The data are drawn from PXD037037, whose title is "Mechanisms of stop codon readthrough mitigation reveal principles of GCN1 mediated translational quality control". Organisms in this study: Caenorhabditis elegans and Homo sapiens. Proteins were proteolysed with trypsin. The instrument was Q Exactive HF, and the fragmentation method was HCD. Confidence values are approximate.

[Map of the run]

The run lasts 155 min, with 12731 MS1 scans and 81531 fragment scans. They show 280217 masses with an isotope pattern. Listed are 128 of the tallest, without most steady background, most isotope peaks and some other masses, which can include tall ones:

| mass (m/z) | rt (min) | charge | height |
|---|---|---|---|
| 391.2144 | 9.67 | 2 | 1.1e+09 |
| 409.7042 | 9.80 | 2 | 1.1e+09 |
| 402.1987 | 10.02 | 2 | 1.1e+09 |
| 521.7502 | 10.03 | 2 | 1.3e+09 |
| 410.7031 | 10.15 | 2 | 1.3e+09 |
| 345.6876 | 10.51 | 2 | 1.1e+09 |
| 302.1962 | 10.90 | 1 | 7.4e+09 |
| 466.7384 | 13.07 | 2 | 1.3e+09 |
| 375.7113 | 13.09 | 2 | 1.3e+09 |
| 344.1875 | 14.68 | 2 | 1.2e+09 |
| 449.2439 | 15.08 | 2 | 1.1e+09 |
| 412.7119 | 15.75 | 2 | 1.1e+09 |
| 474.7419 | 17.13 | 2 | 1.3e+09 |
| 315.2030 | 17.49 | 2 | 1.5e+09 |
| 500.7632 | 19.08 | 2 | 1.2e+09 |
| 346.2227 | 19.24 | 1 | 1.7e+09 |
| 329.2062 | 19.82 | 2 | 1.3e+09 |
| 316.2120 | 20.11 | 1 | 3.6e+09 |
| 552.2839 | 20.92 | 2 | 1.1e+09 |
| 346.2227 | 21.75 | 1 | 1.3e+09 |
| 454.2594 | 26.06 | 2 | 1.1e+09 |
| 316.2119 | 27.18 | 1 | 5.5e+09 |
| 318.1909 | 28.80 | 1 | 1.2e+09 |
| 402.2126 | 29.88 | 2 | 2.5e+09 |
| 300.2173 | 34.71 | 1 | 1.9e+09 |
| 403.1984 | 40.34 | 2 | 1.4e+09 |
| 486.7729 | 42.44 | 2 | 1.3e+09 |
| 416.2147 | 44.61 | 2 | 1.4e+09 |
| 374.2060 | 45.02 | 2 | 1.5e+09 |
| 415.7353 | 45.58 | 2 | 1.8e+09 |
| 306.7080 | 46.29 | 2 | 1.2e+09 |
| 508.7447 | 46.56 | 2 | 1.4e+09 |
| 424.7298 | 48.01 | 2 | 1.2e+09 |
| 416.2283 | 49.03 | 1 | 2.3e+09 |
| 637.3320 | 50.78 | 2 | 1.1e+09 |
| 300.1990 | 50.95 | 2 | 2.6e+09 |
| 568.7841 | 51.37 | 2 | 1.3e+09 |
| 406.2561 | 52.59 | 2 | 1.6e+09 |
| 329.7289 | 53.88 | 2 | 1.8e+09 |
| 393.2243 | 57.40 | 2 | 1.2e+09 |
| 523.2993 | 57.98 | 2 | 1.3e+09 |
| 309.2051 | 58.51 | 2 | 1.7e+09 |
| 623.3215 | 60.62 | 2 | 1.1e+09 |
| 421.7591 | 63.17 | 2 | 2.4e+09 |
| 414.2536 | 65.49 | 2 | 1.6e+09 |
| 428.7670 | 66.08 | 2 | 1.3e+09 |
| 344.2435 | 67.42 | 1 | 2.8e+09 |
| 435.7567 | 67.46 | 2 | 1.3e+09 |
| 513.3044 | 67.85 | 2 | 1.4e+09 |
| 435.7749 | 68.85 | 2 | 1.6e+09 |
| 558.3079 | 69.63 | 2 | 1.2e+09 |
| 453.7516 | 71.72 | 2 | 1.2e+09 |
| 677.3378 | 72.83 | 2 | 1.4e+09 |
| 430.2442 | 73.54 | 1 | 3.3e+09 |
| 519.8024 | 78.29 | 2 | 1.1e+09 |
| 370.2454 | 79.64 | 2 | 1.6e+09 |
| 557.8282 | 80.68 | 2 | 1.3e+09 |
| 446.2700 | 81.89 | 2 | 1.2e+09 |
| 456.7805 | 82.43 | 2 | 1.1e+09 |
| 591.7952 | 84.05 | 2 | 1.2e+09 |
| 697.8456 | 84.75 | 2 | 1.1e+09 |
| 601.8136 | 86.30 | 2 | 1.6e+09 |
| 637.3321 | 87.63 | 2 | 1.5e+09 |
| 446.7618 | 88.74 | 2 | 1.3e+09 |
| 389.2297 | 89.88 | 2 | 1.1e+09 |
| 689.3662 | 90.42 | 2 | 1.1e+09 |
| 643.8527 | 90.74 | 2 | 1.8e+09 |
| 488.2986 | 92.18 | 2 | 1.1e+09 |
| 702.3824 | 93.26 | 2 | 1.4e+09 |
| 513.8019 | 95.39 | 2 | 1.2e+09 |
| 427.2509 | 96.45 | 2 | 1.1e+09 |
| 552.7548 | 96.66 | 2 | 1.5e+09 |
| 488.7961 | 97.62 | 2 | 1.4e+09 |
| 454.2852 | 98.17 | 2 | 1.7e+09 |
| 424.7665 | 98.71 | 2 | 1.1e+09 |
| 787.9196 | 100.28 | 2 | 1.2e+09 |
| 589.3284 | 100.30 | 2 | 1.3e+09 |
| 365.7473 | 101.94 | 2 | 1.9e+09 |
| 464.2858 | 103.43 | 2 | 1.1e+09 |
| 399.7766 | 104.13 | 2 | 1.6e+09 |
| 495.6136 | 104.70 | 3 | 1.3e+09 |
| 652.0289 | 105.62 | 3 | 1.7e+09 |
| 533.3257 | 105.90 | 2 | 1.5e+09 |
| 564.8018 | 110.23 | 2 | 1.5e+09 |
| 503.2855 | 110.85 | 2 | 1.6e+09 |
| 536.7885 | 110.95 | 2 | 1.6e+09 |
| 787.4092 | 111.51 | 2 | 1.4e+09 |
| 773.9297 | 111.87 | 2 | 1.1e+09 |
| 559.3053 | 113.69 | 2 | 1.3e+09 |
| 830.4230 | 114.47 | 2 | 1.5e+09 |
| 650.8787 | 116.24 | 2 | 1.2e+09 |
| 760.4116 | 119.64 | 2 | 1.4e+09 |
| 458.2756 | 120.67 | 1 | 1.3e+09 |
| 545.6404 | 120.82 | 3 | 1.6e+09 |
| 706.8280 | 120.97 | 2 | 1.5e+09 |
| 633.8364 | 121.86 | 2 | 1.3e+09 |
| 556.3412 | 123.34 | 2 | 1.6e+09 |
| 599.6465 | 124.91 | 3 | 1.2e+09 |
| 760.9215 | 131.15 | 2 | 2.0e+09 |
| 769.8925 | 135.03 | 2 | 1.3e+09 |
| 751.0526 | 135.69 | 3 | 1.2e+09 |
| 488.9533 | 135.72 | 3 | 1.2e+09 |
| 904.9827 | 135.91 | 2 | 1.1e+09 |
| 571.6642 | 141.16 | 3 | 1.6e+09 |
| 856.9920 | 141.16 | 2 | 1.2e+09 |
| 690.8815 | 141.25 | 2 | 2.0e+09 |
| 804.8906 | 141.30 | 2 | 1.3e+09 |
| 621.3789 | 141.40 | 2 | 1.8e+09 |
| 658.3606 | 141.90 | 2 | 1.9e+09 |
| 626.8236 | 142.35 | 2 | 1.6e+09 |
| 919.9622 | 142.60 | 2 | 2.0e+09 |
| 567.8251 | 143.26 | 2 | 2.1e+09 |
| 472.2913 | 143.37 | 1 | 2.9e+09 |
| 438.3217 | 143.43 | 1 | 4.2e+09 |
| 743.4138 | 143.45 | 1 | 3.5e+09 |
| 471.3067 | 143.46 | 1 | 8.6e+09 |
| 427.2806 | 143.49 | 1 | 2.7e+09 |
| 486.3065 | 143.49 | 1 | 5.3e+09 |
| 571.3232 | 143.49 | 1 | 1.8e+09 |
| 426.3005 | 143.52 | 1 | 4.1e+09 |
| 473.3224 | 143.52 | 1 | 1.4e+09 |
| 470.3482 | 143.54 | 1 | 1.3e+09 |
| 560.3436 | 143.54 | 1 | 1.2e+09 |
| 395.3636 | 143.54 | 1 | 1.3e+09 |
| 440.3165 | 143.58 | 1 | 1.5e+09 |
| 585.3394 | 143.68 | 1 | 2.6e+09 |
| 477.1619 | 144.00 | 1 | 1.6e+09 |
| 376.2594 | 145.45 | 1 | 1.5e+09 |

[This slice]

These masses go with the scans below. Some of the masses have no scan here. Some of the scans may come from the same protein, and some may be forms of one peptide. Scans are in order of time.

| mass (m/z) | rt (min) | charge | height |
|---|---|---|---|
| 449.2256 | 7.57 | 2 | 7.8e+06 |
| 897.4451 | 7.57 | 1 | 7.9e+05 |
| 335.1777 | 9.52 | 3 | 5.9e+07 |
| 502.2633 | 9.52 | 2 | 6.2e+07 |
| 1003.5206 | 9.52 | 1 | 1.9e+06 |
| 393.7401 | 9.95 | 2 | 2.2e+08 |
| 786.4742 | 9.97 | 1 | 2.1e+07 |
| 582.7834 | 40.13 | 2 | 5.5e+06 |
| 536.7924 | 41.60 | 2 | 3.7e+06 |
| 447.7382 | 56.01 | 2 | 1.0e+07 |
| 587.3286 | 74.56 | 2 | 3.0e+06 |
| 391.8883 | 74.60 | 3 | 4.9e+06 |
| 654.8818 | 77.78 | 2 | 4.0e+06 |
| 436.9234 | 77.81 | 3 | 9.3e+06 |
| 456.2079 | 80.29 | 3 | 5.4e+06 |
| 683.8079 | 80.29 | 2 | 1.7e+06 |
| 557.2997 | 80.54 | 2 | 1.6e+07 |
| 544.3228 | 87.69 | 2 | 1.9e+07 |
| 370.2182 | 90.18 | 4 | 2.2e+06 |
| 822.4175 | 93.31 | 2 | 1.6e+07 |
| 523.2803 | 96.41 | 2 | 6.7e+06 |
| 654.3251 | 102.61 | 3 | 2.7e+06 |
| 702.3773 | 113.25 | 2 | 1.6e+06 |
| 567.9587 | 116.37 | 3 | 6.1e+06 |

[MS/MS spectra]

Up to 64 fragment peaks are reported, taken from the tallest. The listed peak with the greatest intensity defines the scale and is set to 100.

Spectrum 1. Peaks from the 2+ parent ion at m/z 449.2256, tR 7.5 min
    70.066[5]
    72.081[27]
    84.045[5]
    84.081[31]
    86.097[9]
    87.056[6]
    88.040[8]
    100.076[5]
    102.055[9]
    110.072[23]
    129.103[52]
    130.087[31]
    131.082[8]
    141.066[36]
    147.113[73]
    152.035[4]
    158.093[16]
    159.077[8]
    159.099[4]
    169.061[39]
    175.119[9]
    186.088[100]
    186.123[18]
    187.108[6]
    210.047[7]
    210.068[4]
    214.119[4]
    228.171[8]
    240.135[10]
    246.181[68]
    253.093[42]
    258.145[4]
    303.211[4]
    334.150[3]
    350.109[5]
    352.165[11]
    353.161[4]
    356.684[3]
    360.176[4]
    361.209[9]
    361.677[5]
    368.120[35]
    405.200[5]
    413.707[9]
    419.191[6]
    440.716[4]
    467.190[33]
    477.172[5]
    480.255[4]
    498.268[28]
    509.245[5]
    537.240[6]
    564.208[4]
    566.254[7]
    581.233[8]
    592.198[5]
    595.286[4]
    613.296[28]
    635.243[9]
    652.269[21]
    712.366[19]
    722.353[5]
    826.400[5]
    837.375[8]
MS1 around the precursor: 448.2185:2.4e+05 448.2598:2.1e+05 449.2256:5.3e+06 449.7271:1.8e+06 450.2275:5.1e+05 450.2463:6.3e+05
Fragment assignments:
* 147.113 = y(1)
* 246.181 = y(2)
* 361.209 = y(3)
* 498.268 = y(4)
* 613.296 = y(5)
* 712.366 = y(6)
* 356.684 = y(6) 2+
* 826.400 = y(7)
* 413.707 = y(7) 2+
* 186.088 = b(2)
* 537.240 = b(5)
* 652.269 = b(6)
* 129.103 = y(1)-H2O
* 130.087 = y(1)-NH3
* 228.171 = y(2)-H2O
* 480.255 = y(4)-H2O
* 595.286 = y(5)-H2O
* 169.061 = b(2)-NH3
* 635.243 = b(6)-NH3
* 158.093 = a(2)
* 509.245 = a(5)
* 440.716 = parent-NH3 2+
* 186.123 = int NV-CO
* 214.119 = int NV
* 253.093 = int DH
* 352.165 = int VDH
* 368.120 = int DHD
* 467.190 = int VDHD
* 72.081 = immonium V
* 84.081 = immonium K-NH3
* 87.056 = immonium N
* 88.040 = immonium D
* 110.072 = immonium H
Plausible peptides:
1. ANVDHDVK: secure, 99%

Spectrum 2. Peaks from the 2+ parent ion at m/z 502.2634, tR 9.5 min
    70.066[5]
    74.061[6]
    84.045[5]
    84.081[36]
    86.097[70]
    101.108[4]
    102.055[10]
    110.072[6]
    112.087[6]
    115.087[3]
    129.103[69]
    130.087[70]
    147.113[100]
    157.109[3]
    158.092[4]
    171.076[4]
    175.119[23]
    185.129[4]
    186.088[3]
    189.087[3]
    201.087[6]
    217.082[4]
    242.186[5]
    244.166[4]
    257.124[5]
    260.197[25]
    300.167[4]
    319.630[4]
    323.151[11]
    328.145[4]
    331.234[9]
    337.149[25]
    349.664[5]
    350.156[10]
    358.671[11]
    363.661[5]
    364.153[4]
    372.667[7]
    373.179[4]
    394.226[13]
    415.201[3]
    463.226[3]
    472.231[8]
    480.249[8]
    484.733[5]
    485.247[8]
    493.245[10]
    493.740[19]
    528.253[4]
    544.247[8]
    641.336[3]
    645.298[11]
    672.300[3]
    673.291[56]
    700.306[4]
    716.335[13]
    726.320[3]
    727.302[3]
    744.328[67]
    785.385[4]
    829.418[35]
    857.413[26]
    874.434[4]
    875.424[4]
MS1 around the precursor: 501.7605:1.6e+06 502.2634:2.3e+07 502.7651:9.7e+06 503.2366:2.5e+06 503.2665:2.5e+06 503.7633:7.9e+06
Fragment assignments:
* 147.113 = y(1)
* 260.197 = y(2)
* 331.234 = y(3)
* 394.226 = y(7) 2+
* 217.082 = b(2)
* 544.247 = b(5)
* 673.291 = b(6)
* 337.149 = b(6) 2+
* 744.328 = b(7)
* 372.667 = b(7) 2+
* 857.413 = b(8)
* 129.103 = y(1)-H2O
* 130.087 = y(1)-NH3
* 242.186 = y(2)-H2O
* 328.145 = b(6)-H2O 2+
* 726.320 = b(7)-H2O
* 727.302 = b(7)-NH3
* 363.661 = b(7)-H2O 2+
* 364.153 = b(7)-NH3 2+
* 74.061 = a(1)
* 189.087 = a(2)
* 645.298 = a(6)
* 716.335 = a(7)
* 829.418 = a(8)
* 185.129 = int AL
* 201.087 = int EA
* 84.045 = immonium E-H2O
* 84.081 = immonium K-NH3
* 86.097 = immonium L/I
* 101.108 = immonium K
* 102.055 = immonium E
* 112.087 = immonium R-NH3
Plausible peptides:
1. TN(+0.98)RGNEALK: secure, 98%

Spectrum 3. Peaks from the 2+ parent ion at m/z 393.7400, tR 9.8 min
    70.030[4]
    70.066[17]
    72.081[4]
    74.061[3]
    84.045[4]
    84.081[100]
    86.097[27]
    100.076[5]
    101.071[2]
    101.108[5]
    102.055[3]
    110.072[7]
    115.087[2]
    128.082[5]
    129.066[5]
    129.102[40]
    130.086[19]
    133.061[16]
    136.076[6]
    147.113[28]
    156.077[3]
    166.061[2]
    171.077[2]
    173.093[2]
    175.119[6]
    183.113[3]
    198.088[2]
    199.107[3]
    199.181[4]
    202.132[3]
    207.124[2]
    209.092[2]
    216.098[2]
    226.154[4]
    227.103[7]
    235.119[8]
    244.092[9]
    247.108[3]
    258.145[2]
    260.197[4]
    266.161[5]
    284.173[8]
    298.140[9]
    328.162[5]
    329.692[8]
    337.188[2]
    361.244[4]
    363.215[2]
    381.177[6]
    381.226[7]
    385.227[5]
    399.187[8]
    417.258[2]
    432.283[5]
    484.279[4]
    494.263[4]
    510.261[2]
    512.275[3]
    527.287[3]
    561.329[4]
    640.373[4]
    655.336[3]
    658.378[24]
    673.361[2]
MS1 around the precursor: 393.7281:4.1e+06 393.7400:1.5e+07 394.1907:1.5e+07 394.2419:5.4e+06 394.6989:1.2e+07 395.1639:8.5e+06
Fragment assignments:
* 147.113 = y(1)
* 260.197 = y(2)
* 361.244 = y(3)
* 432.283 = y(4)
* 561.329 = y(5)
* 658.378 = y(6)
* 329.692 = y(6) 2+
* 226.154 = b(2)
* 527.287 = b(5)
* 640.373 = b(6)
* 129.102 = y(1)-H2O
* 130.086 = y(1)-NH3
* 337.188 = b(3)-H2O
* 510.261 = b(5)-NH3
* 101.108 = a(1)
* 385.227 = parent-NH3 2+
* 298.140 = int PEA
* 399.187 = int PEAT
* 512.275 = int PEATL
* 70.066 = immonium P
* 74.061 = immonium T
* 84.045 = immonium E-H2O
* 84.081 = immonium K-NH3
* 86.097 = immonium L/I
* 102.055 = immonium E
Plausible peptides:
1. KPEATLK: secure, 99%

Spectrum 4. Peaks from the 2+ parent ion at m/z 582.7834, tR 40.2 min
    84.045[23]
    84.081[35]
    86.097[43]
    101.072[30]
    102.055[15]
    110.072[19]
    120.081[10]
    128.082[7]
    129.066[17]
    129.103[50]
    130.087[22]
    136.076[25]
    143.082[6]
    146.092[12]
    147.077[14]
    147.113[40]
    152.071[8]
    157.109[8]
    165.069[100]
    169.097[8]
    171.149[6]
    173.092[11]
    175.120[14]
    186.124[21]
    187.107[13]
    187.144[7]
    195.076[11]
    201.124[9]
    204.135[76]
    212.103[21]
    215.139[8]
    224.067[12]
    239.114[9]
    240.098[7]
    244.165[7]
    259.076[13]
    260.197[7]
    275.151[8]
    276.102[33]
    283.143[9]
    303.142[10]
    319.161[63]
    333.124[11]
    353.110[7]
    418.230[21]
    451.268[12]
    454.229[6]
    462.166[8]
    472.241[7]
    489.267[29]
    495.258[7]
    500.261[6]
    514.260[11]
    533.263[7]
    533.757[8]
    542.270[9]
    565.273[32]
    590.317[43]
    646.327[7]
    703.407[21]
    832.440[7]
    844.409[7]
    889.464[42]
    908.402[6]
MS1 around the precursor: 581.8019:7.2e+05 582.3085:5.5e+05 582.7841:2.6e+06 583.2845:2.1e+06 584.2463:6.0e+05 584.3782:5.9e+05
Fragment assignments: -
Plausible peptides: no confident match

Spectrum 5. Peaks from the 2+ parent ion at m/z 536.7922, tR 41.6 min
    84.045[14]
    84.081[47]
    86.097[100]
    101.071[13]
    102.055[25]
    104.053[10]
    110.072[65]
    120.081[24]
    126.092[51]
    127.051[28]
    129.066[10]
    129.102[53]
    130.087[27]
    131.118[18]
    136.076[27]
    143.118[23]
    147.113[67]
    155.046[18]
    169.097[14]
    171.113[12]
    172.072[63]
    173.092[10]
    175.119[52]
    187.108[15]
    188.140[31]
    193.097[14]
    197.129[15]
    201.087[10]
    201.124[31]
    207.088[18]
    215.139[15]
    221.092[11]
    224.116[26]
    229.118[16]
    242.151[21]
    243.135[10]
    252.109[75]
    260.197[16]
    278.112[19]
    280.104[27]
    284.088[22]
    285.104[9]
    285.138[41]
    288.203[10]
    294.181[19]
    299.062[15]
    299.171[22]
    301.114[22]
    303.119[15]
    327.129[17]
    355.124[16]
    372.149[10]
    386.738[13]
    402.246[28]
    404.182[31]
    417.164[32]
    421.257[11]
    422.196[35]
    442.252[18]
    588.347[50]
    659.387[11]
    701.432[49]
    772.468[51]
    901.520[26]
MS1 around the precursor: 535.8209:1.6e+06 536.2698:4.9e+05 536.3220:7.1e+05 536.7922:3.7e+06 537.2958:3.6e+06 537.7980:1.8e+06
Fragment assignments:
* 175.119 = y(1)
* 288.203 = y(2)
* 402.246 = y(3)
* 588.347 = y(4)
* 701.432 = y(5)
* 772.468 = y(6)
* 386.738 = y(6) 2+
* 901.520 = y(7)
* 172.072 = b(2)
* 301.114 = b(3)
* 372.149 = b(4)
* 442.252 = y(7)-H2O 2+
* 155.046 = b(2)-NH3
* 284.088 = b(3)-NH3
* 355.124 = b(4)-NH3
* 84.045 = immonium E-H2O
* 86.097 = immonium L/I
* 102.055 = immonium E
Plausible peptides:
1. GNEALK(+58.01)NLR: favoured, 75%

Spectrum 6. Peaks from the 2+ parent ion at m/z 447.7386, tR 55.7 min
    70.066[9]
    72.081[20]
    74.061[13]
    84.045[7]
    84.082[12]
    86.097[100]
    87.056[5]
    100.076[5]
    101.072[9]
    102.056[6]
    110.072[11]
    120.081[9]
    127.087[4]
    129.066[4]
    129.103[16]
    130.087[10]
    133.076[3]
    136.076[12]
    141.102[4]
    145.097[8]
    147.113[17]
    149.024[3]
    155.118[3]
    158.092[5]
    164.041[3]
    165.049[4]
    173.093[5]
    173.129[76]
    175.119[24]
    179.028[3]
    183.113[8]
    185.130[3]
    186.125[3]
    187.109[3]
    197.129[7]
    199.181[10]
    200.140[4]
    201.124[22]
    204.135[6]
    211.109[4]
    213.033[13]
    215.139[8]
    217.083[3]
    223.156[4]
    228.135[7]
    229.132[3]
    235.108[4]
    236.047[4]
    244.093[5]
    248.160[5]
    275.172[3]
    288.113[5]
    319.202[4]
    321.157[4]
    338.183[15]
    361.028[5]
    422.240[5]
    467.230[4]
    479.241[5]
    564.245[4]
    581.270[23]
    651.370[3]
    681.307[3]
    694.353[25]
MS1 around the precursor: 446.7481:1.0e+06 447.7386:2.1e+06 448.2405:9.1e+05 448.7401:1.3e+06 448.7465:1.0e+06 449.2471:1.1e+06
Fragment assignments:
* 175.119 = y(1)
* 338.183 = y(2)
* 581.270 = y(4)
* 694.353 = y(5)
* 201.124 = b(2)
* 158.092 = y(1)-NH3
* 321.157 = y(2)-NH3
* 564.245 = y(4)-NH3
* 183.113 = b(2)-H2O
* 173.129 = a(2)
* 197.129 = int TL-H2O
* 215.139 = int TL
* 244.093 = int QD
* 72.081 = immonium V
* 74.061 = immonium T
* 84.045 = immonium Q-NH3
* 86.097 = immonium L/I
* 101.072 = immonium Q
* 136.076 = immonium Y
Plausible peptides:
1. VTLQDYR: outside chance, 35%
2. SLLENYR: outside chance, 10%
The evidence is split between these peptides.

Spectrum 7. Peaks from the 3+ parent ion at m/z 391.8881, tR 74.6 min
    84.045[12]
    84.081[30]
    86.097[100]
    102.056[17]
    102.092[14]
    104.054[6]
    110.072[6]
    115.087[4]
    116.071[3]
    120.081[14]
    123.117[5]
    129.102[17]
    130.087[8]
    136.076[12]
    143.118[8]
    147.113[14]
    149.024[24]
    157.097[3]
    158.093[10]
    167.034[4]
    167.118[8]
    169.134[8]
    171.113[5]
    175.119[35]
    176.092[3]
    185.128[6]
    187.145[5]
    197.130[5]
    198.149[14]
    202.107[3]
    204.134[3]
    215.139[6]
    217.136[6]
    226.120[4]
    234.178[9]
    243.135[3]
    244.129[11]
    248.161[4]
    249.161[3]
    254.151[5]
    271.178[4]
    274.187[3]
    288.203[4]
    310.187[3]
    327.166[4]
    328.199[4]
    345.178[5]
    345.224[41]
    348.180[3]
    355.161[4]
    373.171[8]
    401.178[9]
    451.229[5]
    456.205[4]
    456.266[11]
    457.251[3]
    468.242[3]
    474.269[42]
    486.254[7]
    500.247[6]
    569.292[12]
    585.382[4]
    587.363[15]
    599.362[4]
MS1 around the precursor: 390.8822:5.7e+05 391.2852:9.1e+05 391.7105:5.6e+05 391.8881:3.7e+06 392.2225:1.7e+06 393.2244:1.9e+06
Fragment assignments:
* 175.119 = y(1)
* 288.203 = y(2)
* 345.224 = y(3)
* 474.269 = y(4)
* 244.129 = b(2)
* 373.171 = b(3)
* 486.254 = b(4)
* 158.093 = y(1)-NH3
* 271.178 = y(2)-NH3
* 328.199 = y(3)-NH3
* 457.251 = y(8)-NH3 2+
* 226.120 = b(2)-H2O
* 355.161 = b(3)-H2O
* 468.242 = b(4)-H2O
* 569.292 = b(5)-H2O
* 345.178 = a(3)
* 143.118 = int GI-CO
* 171.113 = int GI
* 187.145 = int LT-CO
* 197.130 = int LT-H2O
* 215.139 = int LT
* 243.135 = int EL
* 84.045 = immonium E-H2O
* 84.081 = immonium K-NH3
* 86.097 = immonium L/I
* 102.056 = immonium E
Plausible peptides:
1. KDELTLEGIR: secure, 99%

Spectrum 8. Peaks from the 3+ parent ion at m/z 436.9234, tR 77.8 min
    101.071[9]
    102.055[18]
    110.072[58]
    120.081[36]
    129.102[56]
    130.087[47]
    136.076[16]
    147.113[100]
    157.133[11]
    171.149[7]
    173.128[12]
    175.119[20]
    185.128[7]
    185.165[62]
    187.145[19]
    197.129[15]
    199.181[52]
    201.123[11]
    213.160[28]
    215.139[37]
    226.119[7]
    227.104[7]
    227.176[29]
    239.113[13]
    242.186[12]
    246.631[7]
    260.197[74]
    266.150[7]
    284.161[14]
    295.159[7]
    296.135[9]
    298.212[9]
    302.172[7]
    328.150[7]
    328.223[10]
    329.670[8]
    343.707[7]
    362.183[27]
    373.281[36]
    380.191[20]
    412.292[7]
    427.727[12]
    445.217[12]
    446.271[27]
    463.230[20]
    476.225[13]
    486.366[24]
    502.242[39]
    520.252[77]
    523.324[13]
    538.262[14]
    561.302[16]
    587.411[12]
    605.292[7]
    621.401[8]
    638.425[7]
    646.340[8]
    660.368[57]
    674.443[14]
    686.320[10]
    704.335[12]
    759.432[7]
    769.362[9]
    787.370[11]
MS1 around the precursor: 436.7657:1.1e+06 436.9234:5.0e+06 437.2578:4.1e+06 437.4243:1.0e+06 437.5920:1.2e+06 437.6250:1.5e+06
Fragment assignments:
* 147.113 = y(1)
* 260.197 = y(2)
* 373.281 = y(3)
* 187.145 = y(3) 2+
* 486.366 = y(4)
* 587.411 = y(5)
* 674.443 = y(6)
* 380.191 = b(3)
* 538.262 = b(5)
* 129.102 = y(1)-H2O
* 130.087 = y(1)-NH3
* 242.186 = y(2)-H2O
* 362.183 = b(3)-H2O
* 463.230 = b(4)-H2O
* 520.252 = b(5)-H2O
* 704.335 = b(7)-H2O
* 102.055 = a(1)
* 215.139 = a(2)
* 199.181 = int LI-CO
* 227.176 = int LI
* 239.113 = int HT
* 284.161 = int STL-H2O
* 296.135 = int HTG
* 302.172 = int STL
* 328.223 = int TLI
* 110.072 = immonium H
Plausible peptides:
1. EIHTGPSTLIIK: secure, 99%

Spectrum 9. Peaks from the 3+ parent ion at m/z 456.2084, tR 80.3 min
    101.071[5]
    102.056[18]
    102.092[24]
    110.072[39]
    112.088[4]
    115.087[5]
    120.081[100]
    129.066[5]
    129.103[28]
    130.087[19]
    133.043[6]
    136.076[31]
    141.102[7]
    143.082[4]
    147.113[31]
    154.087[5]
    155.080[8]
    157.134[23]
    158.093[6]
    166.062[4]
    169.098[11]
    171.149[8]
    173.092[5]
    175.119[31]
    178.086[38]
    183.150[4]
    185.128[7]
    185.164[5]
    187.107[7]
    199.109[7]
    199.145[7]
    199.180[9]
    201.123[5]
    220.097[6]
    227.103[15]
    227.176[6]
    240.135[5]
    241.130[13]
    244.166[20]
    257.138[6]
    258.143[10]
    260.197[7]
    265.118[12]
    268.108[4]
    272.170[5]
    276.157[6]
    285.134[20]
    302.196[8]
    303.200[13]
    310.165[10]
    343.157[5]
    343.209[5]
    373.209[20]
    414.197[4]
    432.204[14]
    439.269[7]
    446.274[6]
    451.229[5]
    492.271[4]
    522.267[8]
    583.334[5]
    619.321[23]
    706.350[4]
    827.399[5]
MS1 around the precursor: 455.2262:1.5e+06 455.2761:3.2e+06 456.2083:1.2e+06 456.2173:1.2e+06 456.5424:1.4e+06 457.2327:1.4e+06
Fragment assignments:
* 147.113 = y(1)
* 276.157 = y(2)
* 373.209 = y(3)
* 187.107 = y(3) 2+
* 432.204 = b(3)
* 129.103 = y(1)-H2O
* 130.087 = y(1)-NH3
* 258.143 = y(2)-H2O
* 414.197 = b(3)-H2O
* 102.056 = immonium E
* 110.072 = immonium H
* 120.081 = immonium F
Plausible peptides:
1. FFHFGDENPEK: probable, 85%

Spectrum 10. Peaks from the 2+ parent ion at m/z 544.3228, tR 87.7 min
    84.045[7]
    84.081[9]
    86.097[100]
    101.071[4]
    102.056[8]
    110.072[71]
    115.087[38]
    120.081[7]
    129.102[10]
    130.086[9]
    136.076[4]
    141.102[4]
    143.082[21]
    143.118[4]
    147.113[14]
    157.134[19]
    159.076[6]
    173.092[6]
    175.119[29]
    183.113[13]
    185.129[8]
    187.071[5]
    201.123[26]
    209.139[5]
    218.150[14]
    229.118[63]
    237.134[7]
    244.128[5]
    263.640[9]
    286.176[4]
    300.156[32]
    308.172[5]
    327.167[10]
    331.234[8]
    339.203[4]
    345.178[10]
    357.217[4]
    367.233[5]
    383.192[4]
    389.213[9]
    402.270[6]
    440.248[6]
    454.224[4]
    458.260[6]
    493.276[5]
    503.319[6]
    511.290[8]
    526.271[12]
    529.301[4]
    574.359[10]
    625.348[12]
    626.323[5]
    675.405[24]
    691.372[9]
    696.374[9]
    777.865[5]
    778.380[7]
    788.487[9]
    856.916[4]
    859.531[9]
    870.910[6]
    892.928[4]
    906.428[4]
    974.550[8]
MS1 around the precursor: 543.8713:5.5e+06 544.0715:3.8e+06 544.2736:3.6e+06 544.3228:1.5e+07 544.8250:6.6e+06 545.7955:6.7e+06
Fragment assignments:
* 147.113 = y(1)
* 218.150 = y(2)
* 331.234 = y(3)
* 402.270 = y(4)
* 503.319 = y(5)
* 574.359 = y(6)
* 675.405 = y(7)
* 788.487 = y(8)
* 859.531 = y(9)
* 974.550 = y(10)
* 229.118 = b(2)
* 300.156 = b(3)
* 129.102 = y(1)-H2O
* 130.086 = y(1)-NH3
* 201.123 = a(2)
* 157.134 = int AL-CO
* 159.076 = int DA-CO
* 173.092 = int TA
* 185.129 = int AL
* 187.071 = int DA
* 244.128 = int ATA
* 286.176 = int ALT
* 345.178 = int TATA
* 84.081 = immonium K-NH3
* 86.097 = immonium L/I
Plausible peptides:
1. IDALTATAIAK: secure, 99%

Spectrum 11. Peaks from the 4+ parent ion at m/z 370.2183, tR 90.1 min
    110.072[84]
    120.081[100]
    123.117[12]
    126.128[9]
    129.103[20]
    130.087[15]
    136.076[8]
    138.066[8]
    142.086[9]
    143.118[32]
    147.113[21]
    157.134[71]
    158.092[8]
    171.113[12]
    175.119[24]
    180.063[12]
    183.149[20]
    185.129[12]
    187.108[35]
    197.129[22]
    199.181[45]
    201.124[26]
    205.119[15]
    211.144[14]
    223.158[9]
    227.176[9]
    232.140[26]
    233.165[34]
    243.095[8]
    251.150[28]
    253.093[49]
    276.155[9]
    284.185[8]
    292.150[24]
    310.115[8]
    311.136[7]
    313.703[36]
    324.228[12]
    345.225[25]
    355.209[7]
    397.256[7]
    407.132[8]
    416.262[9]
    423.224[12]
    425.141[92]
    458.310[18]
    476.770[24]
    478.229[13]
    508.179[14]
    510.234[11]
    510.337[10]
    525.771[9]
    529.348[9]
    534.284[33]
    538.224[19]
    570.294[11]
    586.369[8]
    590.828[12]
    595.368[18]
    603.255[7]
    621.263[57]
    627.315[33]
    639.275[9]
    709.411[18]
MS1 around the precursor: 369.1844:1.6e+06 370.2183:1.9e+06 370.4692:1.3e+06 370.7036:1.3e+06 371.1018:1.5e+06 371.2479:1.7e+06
Fragment assignments:
* 175.119 = y(1)
* 232.140 = y(2)
* 345.225 = y(3)
* 458.310 = y(4)
* 595.368 = y(5)
* 709.411 = y(6)
* 355.209 = y(6) 2+
* 476.770 = y(8) 2+
* 534.284 = y(9) 2+
* 590.828 = y(10) 2+
* 185.129 = b(2)
* 158.092 = y(1)-NH3
* 525.771 = y(9)-NH3 2+
* 157.134 = a(2)
* 110.072 = immonium H
Plausible peptides:
1. AIIIDGK(+58.01)NHLLGR: favoured, 75%

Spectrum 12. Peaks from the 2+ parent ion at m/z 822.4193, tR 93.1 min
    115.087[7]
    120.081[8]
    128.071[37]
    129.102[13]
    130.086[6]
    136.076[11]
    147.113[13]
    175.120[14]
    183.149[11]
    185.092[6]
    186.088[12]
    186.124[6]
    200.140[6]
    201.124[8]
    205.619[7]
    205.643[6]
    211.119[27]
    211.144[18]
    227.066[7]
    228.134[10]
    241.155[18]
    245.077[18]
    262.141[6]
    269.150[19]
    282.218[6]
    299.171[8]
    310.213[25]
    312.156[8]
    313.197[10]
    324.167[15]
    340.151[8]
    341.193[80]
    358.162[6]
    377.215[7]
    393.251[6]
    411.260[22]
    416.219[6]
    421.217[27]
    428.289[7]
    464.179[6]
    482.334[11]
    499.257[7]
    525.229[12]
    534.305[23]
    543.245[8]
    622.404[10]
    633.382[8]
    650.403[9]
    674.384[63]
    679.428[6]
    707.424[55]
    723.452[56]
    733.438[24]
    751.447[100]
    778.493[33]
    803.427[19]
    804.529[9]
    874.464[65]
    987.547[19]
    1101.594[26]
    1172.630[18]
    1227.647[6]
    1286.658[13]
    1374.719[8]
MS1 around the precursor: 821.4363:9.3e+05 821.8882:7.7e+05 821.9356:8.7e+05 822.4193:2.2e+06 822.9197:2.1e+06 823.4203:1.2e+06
Fragment assignments:
* 175.120 = y(1)
* 377.215 = y(3)
* 674.384 = y(6)
* 803.427 = y(7)
* 874.464 = y(8)
* 987.547 = y(9)
* 1101.594 = y(10)
* 1172.630 = y(11)
* 245.077 = b(2)
* 358.162 = b(3)
* 543.245 = b(5)
* 227.066 = b(2)-H2O
* 340.151 = b(3)-H2O
* 525.229 = b(5)-H2O
* 299.171 = int INA
Plausible peptides:
1. EDINANIAEPSITTR: secure, 99%

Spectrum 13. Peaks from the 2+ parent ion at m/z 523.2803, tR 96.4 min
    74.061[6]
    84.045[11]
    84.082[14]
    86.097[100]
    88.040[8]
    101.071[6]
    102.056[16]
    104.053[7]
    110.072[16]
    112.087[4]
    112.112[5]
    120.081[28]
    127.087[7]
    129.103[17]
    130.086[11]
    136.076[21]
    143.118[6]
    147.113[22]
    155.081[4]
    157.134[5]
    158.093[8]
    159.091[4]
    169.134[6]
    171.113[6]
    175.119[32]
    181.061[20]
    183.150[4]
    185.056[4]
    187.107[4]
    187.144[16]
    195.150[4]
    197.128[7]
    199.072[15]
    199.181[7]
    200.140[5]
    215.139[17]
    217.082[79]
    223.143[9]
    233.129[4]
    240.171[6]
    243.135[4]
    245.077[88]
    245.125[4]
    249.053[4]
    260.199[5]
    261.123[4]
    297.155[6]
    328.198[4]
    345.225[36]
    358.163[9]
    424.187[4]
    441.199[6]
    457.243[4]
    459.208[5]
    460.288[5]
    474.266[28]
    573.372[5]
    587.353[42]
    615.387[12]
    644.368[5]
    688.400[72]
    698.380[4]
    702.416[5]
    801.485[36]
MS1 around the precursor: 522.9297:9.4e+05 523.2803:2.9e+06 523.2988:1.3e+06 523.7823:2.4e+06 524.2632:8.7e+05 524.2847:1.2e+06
Compared with scan 7, this peptide measures about 128.10 Da lighter. The peaks in common include that scan's y(1), y(3) and y(4). Moved by the same mass: that scan's b(3) to 245.077 (b(2) here), b(4) to 358.163 (b(3) here).
Fragment assignments:
* 175.119 = y(1)
* 345.225 = y(3)
* 474.266 = y(4)
* 587.353 = y(5)
* 688.400 = y(6)
* 801.485 = y(7)
* 245.077 = b(2)
* 358.163 = b(3)
* 459.208 = b(4)
* 158.093 = y(1)-NH3
* 328.198 = y(3)-NH3
* 457.243 = y(4)-NH3
* 441.199 = b(4)-H2O
* 88.040 = a(1)
* 217.082 = a(2)
* 143.118 = int GI-CO
* 171.113 = int GI
* 187.144 = int LT-CO
* 197.128 = int LT-H2O
* 215.139 = int LT
* 243.135 = int EL
* 74.061 = immonium T
* 84.045 = immonium E-H2O
* 86.097 = immonium L/I
* 102.056 = immonium E
* 112.087 = immonium R-NH3
Plausible peptides:
1. DELTLEGIR: secure, 99%

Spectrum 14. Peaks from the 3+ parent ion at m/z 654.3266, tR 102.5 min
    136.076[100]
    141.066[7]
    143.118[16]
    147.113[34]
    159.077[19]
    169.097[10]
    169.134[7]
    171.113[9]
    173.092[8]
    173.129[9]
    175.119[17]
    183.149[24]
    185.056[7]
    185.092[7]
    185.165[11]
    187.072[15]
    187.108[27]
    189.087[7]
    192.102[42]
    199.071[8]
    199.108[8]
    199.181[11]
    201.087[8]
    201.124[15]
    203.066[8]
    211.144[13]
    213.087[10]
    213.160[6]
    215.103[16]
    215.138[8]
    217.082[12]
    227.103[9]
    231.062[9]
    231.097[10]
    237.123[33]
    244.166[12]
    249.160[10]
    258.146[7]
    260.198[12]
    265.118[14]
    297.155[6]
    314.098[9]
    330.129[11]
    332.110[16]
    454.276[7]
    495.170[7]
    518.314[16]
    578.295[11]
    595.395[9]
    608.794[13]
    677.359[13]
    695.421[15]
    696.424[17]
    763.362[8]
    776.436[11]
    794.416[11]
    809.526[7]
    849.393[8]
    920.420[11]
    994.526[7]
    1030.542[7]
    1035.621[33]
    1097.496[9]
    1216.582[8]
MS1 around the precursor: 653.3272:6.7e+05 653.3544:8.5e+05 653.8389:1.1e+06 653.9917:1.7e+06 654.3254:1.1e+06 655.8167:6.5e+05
Fragment assignments:
* 147.113 = y(1)
* 260.198 = y(2)
* 595.395 = y(5)
* 809.526 = y(7)
* 1035.621 = y(9)
* 518.314 = y(9) 2+
* 265.118 = b(2)
* 495.170 = b(4)
* 237.123 = a(2)
* 314.098 = int TDD-H2O
* 330.129 = int DDV
* 332.110 = int TDD
* 578.295 = int PETLH
* 677.359 = int PETLHV
* 136.076 = immonium Y
Plausible peptides:
1. YTDDVDSEPETLHVVLK isolated at M+1: probable, 90%

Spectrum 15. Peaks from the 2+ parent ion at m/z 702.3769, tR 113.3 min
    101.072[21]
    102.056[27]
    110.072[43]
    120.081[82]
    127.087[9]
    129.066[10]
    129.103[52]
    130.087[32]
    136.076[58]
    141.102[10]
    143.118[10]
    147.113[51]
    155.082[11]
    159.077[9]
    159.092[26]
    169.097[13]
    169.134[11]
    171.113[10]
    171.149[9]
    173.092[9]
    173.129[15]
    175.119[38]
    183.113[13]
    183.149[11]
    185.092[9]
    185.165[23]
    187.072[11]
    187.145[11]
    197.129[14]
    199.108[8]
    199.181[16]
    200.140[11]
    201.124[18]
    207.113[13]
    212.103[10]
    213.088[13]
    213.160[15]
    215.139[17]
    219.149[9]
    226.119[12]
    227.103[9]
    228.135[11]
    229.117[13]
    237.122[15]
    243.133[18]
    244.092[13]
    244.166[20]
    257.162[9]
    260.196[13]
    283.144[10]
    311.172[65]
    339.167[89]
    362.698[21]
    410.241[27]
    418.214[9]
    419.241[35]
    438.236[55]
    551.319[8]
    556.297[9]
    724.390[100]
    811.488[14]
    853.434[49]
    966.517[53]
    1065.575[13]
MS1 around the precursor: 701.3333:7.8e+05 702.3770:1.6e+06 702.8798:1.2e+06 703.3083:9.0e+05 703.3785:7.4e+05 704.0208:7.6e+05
Fragment assignments:
* 175.119 = y(1)
* 419.241 = y(3)
* 556.297 = y(4)
* 724.390 = y(6)
* 362.698 = y(6) 2+
* 853.434 = y(7)
* 966.517 = y(8)
* 339.167 = b(3)
* 438.236 = b(4)
* 551.319 = b(5)
* 418.214 = y(7)-H2O 2+
* 311.172 = a(3)
* 410.241 = a(4)
* 141.102 = int PA-CO
* 169.097 = int PA
* 185.165 = int IV-CO
* 199.108 = int EP-CO
* 200.140 = int NI-CO
* 213.160 = int IV
* 215.139 = int IE-CO
* 227.103 = int EP
* 228.135 = int NI
* 243.133 = int IE
* 101.072 = immonium Q
* 102.056 = immonium E
* 110.072 = immonium H
* 120.081 = immonium F
Plausible peptides:
1. (-17.03)-QNIVIEPAHPFR: secure, 99%

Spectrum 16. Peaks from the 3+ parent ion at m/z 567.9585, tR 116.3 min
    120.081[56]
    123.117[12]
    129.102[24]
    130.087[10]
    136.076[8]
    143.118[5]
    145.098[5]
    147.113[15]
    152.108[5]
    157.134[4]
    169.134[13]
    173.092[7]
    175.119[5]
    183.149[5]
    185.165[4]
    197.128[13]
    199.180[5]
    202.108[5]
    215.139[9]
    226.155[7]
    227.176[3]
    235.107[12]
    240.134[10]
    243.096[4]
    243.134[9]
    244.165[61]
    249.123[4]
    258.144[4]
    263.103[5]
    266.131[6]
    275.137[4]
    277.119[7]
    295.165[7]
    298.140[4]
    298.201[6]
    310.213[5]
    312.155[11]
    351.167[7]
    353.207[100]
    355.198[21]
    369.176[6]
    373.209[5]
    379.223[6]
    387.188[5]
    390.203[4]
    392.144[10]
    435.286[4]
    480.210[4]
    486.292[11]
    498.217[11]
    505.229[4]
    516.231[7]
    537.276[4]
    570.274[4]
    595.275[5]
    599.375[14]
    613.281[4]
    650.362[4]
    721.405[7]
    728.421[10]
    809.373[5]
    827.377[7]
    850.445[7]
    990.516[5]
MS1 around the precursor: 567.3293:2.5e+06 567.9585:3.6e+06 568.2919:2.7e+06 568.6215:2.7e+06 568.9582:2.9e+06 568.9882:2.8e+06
Fragment assignments:
* 147.113 = y(1)
* 244.165 = y(2)
* 373.209 = y(3)
* 486.292 = y(4)
* 599.375 = y(5)
* 728.421 = y(6)
* 990.516 = y(8)
* 258.144 = b(2)
* 387.188 = b(3)
* 516.231 = b(4)
* 613.281 = b(5)
* 827.377 = b(7)
* 129.102 = y(1)-H2O
* 130.087 = y(1)-NH3
* 226.155 = y(2)-H2O
* 355.198 = y(3)-H2O
* 240.134 = b(2)-H2O
* 369.176 = b(3)-H2O
* 498.217 = b(4)-H2O
* 595.275 = b(5)-H2O
* 298.140 = b(5)-H2O 2+
* 809.373 = b(7)-H2O
* 169.134 = int PV-CO
* 197.128 = int PV
* 199.180 = int IL-CO
* 215.139 = int EI-CO
* 227.176 = int IL
* 235.107 = int DF-CO
* 243.134 = int EI
* 249.123 = int FE-CO
* 263.103 = int DF
* 277.119 = int FE
* 312.155 = int PVD
* 390.203 = int FEI
* 392.144 = int DFE
* 505.229 = int DFEI
* 120.081 = immonium F
Plausible peptides:
1. EKEEPVDFEILEPK: secure, 99%

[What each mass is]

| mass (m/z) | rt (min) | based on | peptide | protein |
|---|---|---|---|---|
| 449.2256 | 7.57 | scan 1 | ANVDHDVK | sup-1 |
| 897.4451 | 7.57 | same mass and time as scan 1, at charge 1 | ANVDHDVK | sup-1 |
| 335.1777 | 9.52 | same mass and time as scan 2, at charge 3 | TN(+0.98)RGNEALK | rpl-13A |
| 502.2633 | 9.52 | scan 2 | TN(+0.98)RGNEALK | rpl-13A |
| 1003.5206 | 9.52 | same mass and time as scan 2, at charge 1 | TN(+0.98)RGNEALK | rpl-13A |
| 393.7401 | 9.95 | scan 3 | KPEATLK | hpo-18 |
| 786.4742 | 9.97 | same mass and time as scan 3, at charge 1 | KPEATLK | hpo-18 |
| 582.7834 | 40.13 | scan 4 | unknown | - |
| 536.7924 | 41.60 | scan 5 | GNEALK(+58.01)NLR (uncertain) | rpl-13A, if the peptide is right |
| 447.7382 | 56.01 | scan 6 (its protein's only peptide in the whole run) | VTLQDYR (only a guess) | ZFYVE19, if the peptide is right (rests on one peptide) |
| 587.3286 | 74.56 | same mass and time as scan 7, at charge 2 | KDELTLEGIR | inf-1 |
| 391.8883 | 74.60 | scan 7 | KDELTLEGIR | inf-1 |
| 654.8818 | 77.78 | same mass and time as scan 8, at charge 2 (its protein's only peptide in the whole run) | EIHTGPSTLIIK | C02B10.4 (rests on one peptide) |
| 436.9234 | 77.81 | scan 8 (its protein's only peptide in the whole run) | EIHTGPSTLIIK | C02B10.4 (rests on one peptide) |
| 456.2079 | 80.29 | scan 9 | FFHFGDENPEK | Armadillo-type protein (H2KMK6) |
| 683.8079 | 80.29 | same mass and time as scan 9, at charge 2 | FFHFGDENPEK | Armadillo-type protein (H2KMK6) |
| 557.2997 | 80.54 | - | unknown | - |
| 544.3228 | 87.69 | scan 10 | IDALTATAIAK | Armadillo repeat-containing protein 4 (Q9U210) |
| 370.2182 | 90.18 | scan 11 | AIIIDGK(+58.01)NHLLGR (uncertain) | rpl-13A, if the peptide is right |
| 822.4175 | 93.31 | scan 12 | EDINANIAEPSITTR | elo-3 |
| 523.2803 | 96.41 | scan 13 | DELTLEGIR | inf-1 |
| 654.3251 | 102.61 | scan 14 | YTDDVDSEPETLHVVLK isolated at M+1 | Armadillo repeat-containing protein 4 (Q9U210) |
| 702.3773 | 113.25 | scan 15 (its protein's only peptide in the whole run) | (-17.03)-QNIVIEPAHPFR | drr-1 (rests on one peptide) |
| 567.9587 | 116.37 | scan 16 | EKEEPVDFEILEPK | elo-3 |

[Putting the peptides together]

- Scans 7 and 13: 2 peptides of Eukaryotic initiation factor 4A (inf-1, P27639). These scans cover residues 234-243 of its 402 residues.
- Scans 10 and 14: 2 peptides of Armadillo repeat-containing protein 4 (CELE_Y57A10A.27, Q9U210). These scans cover residues 94-104 and 182-198 of its 388 residues.
- Scans 12 and 16: 2 peptides of Putative fatty acid elongase 3 (elo-3, P49191). These scans cover residues 280-308 of its 320 residues.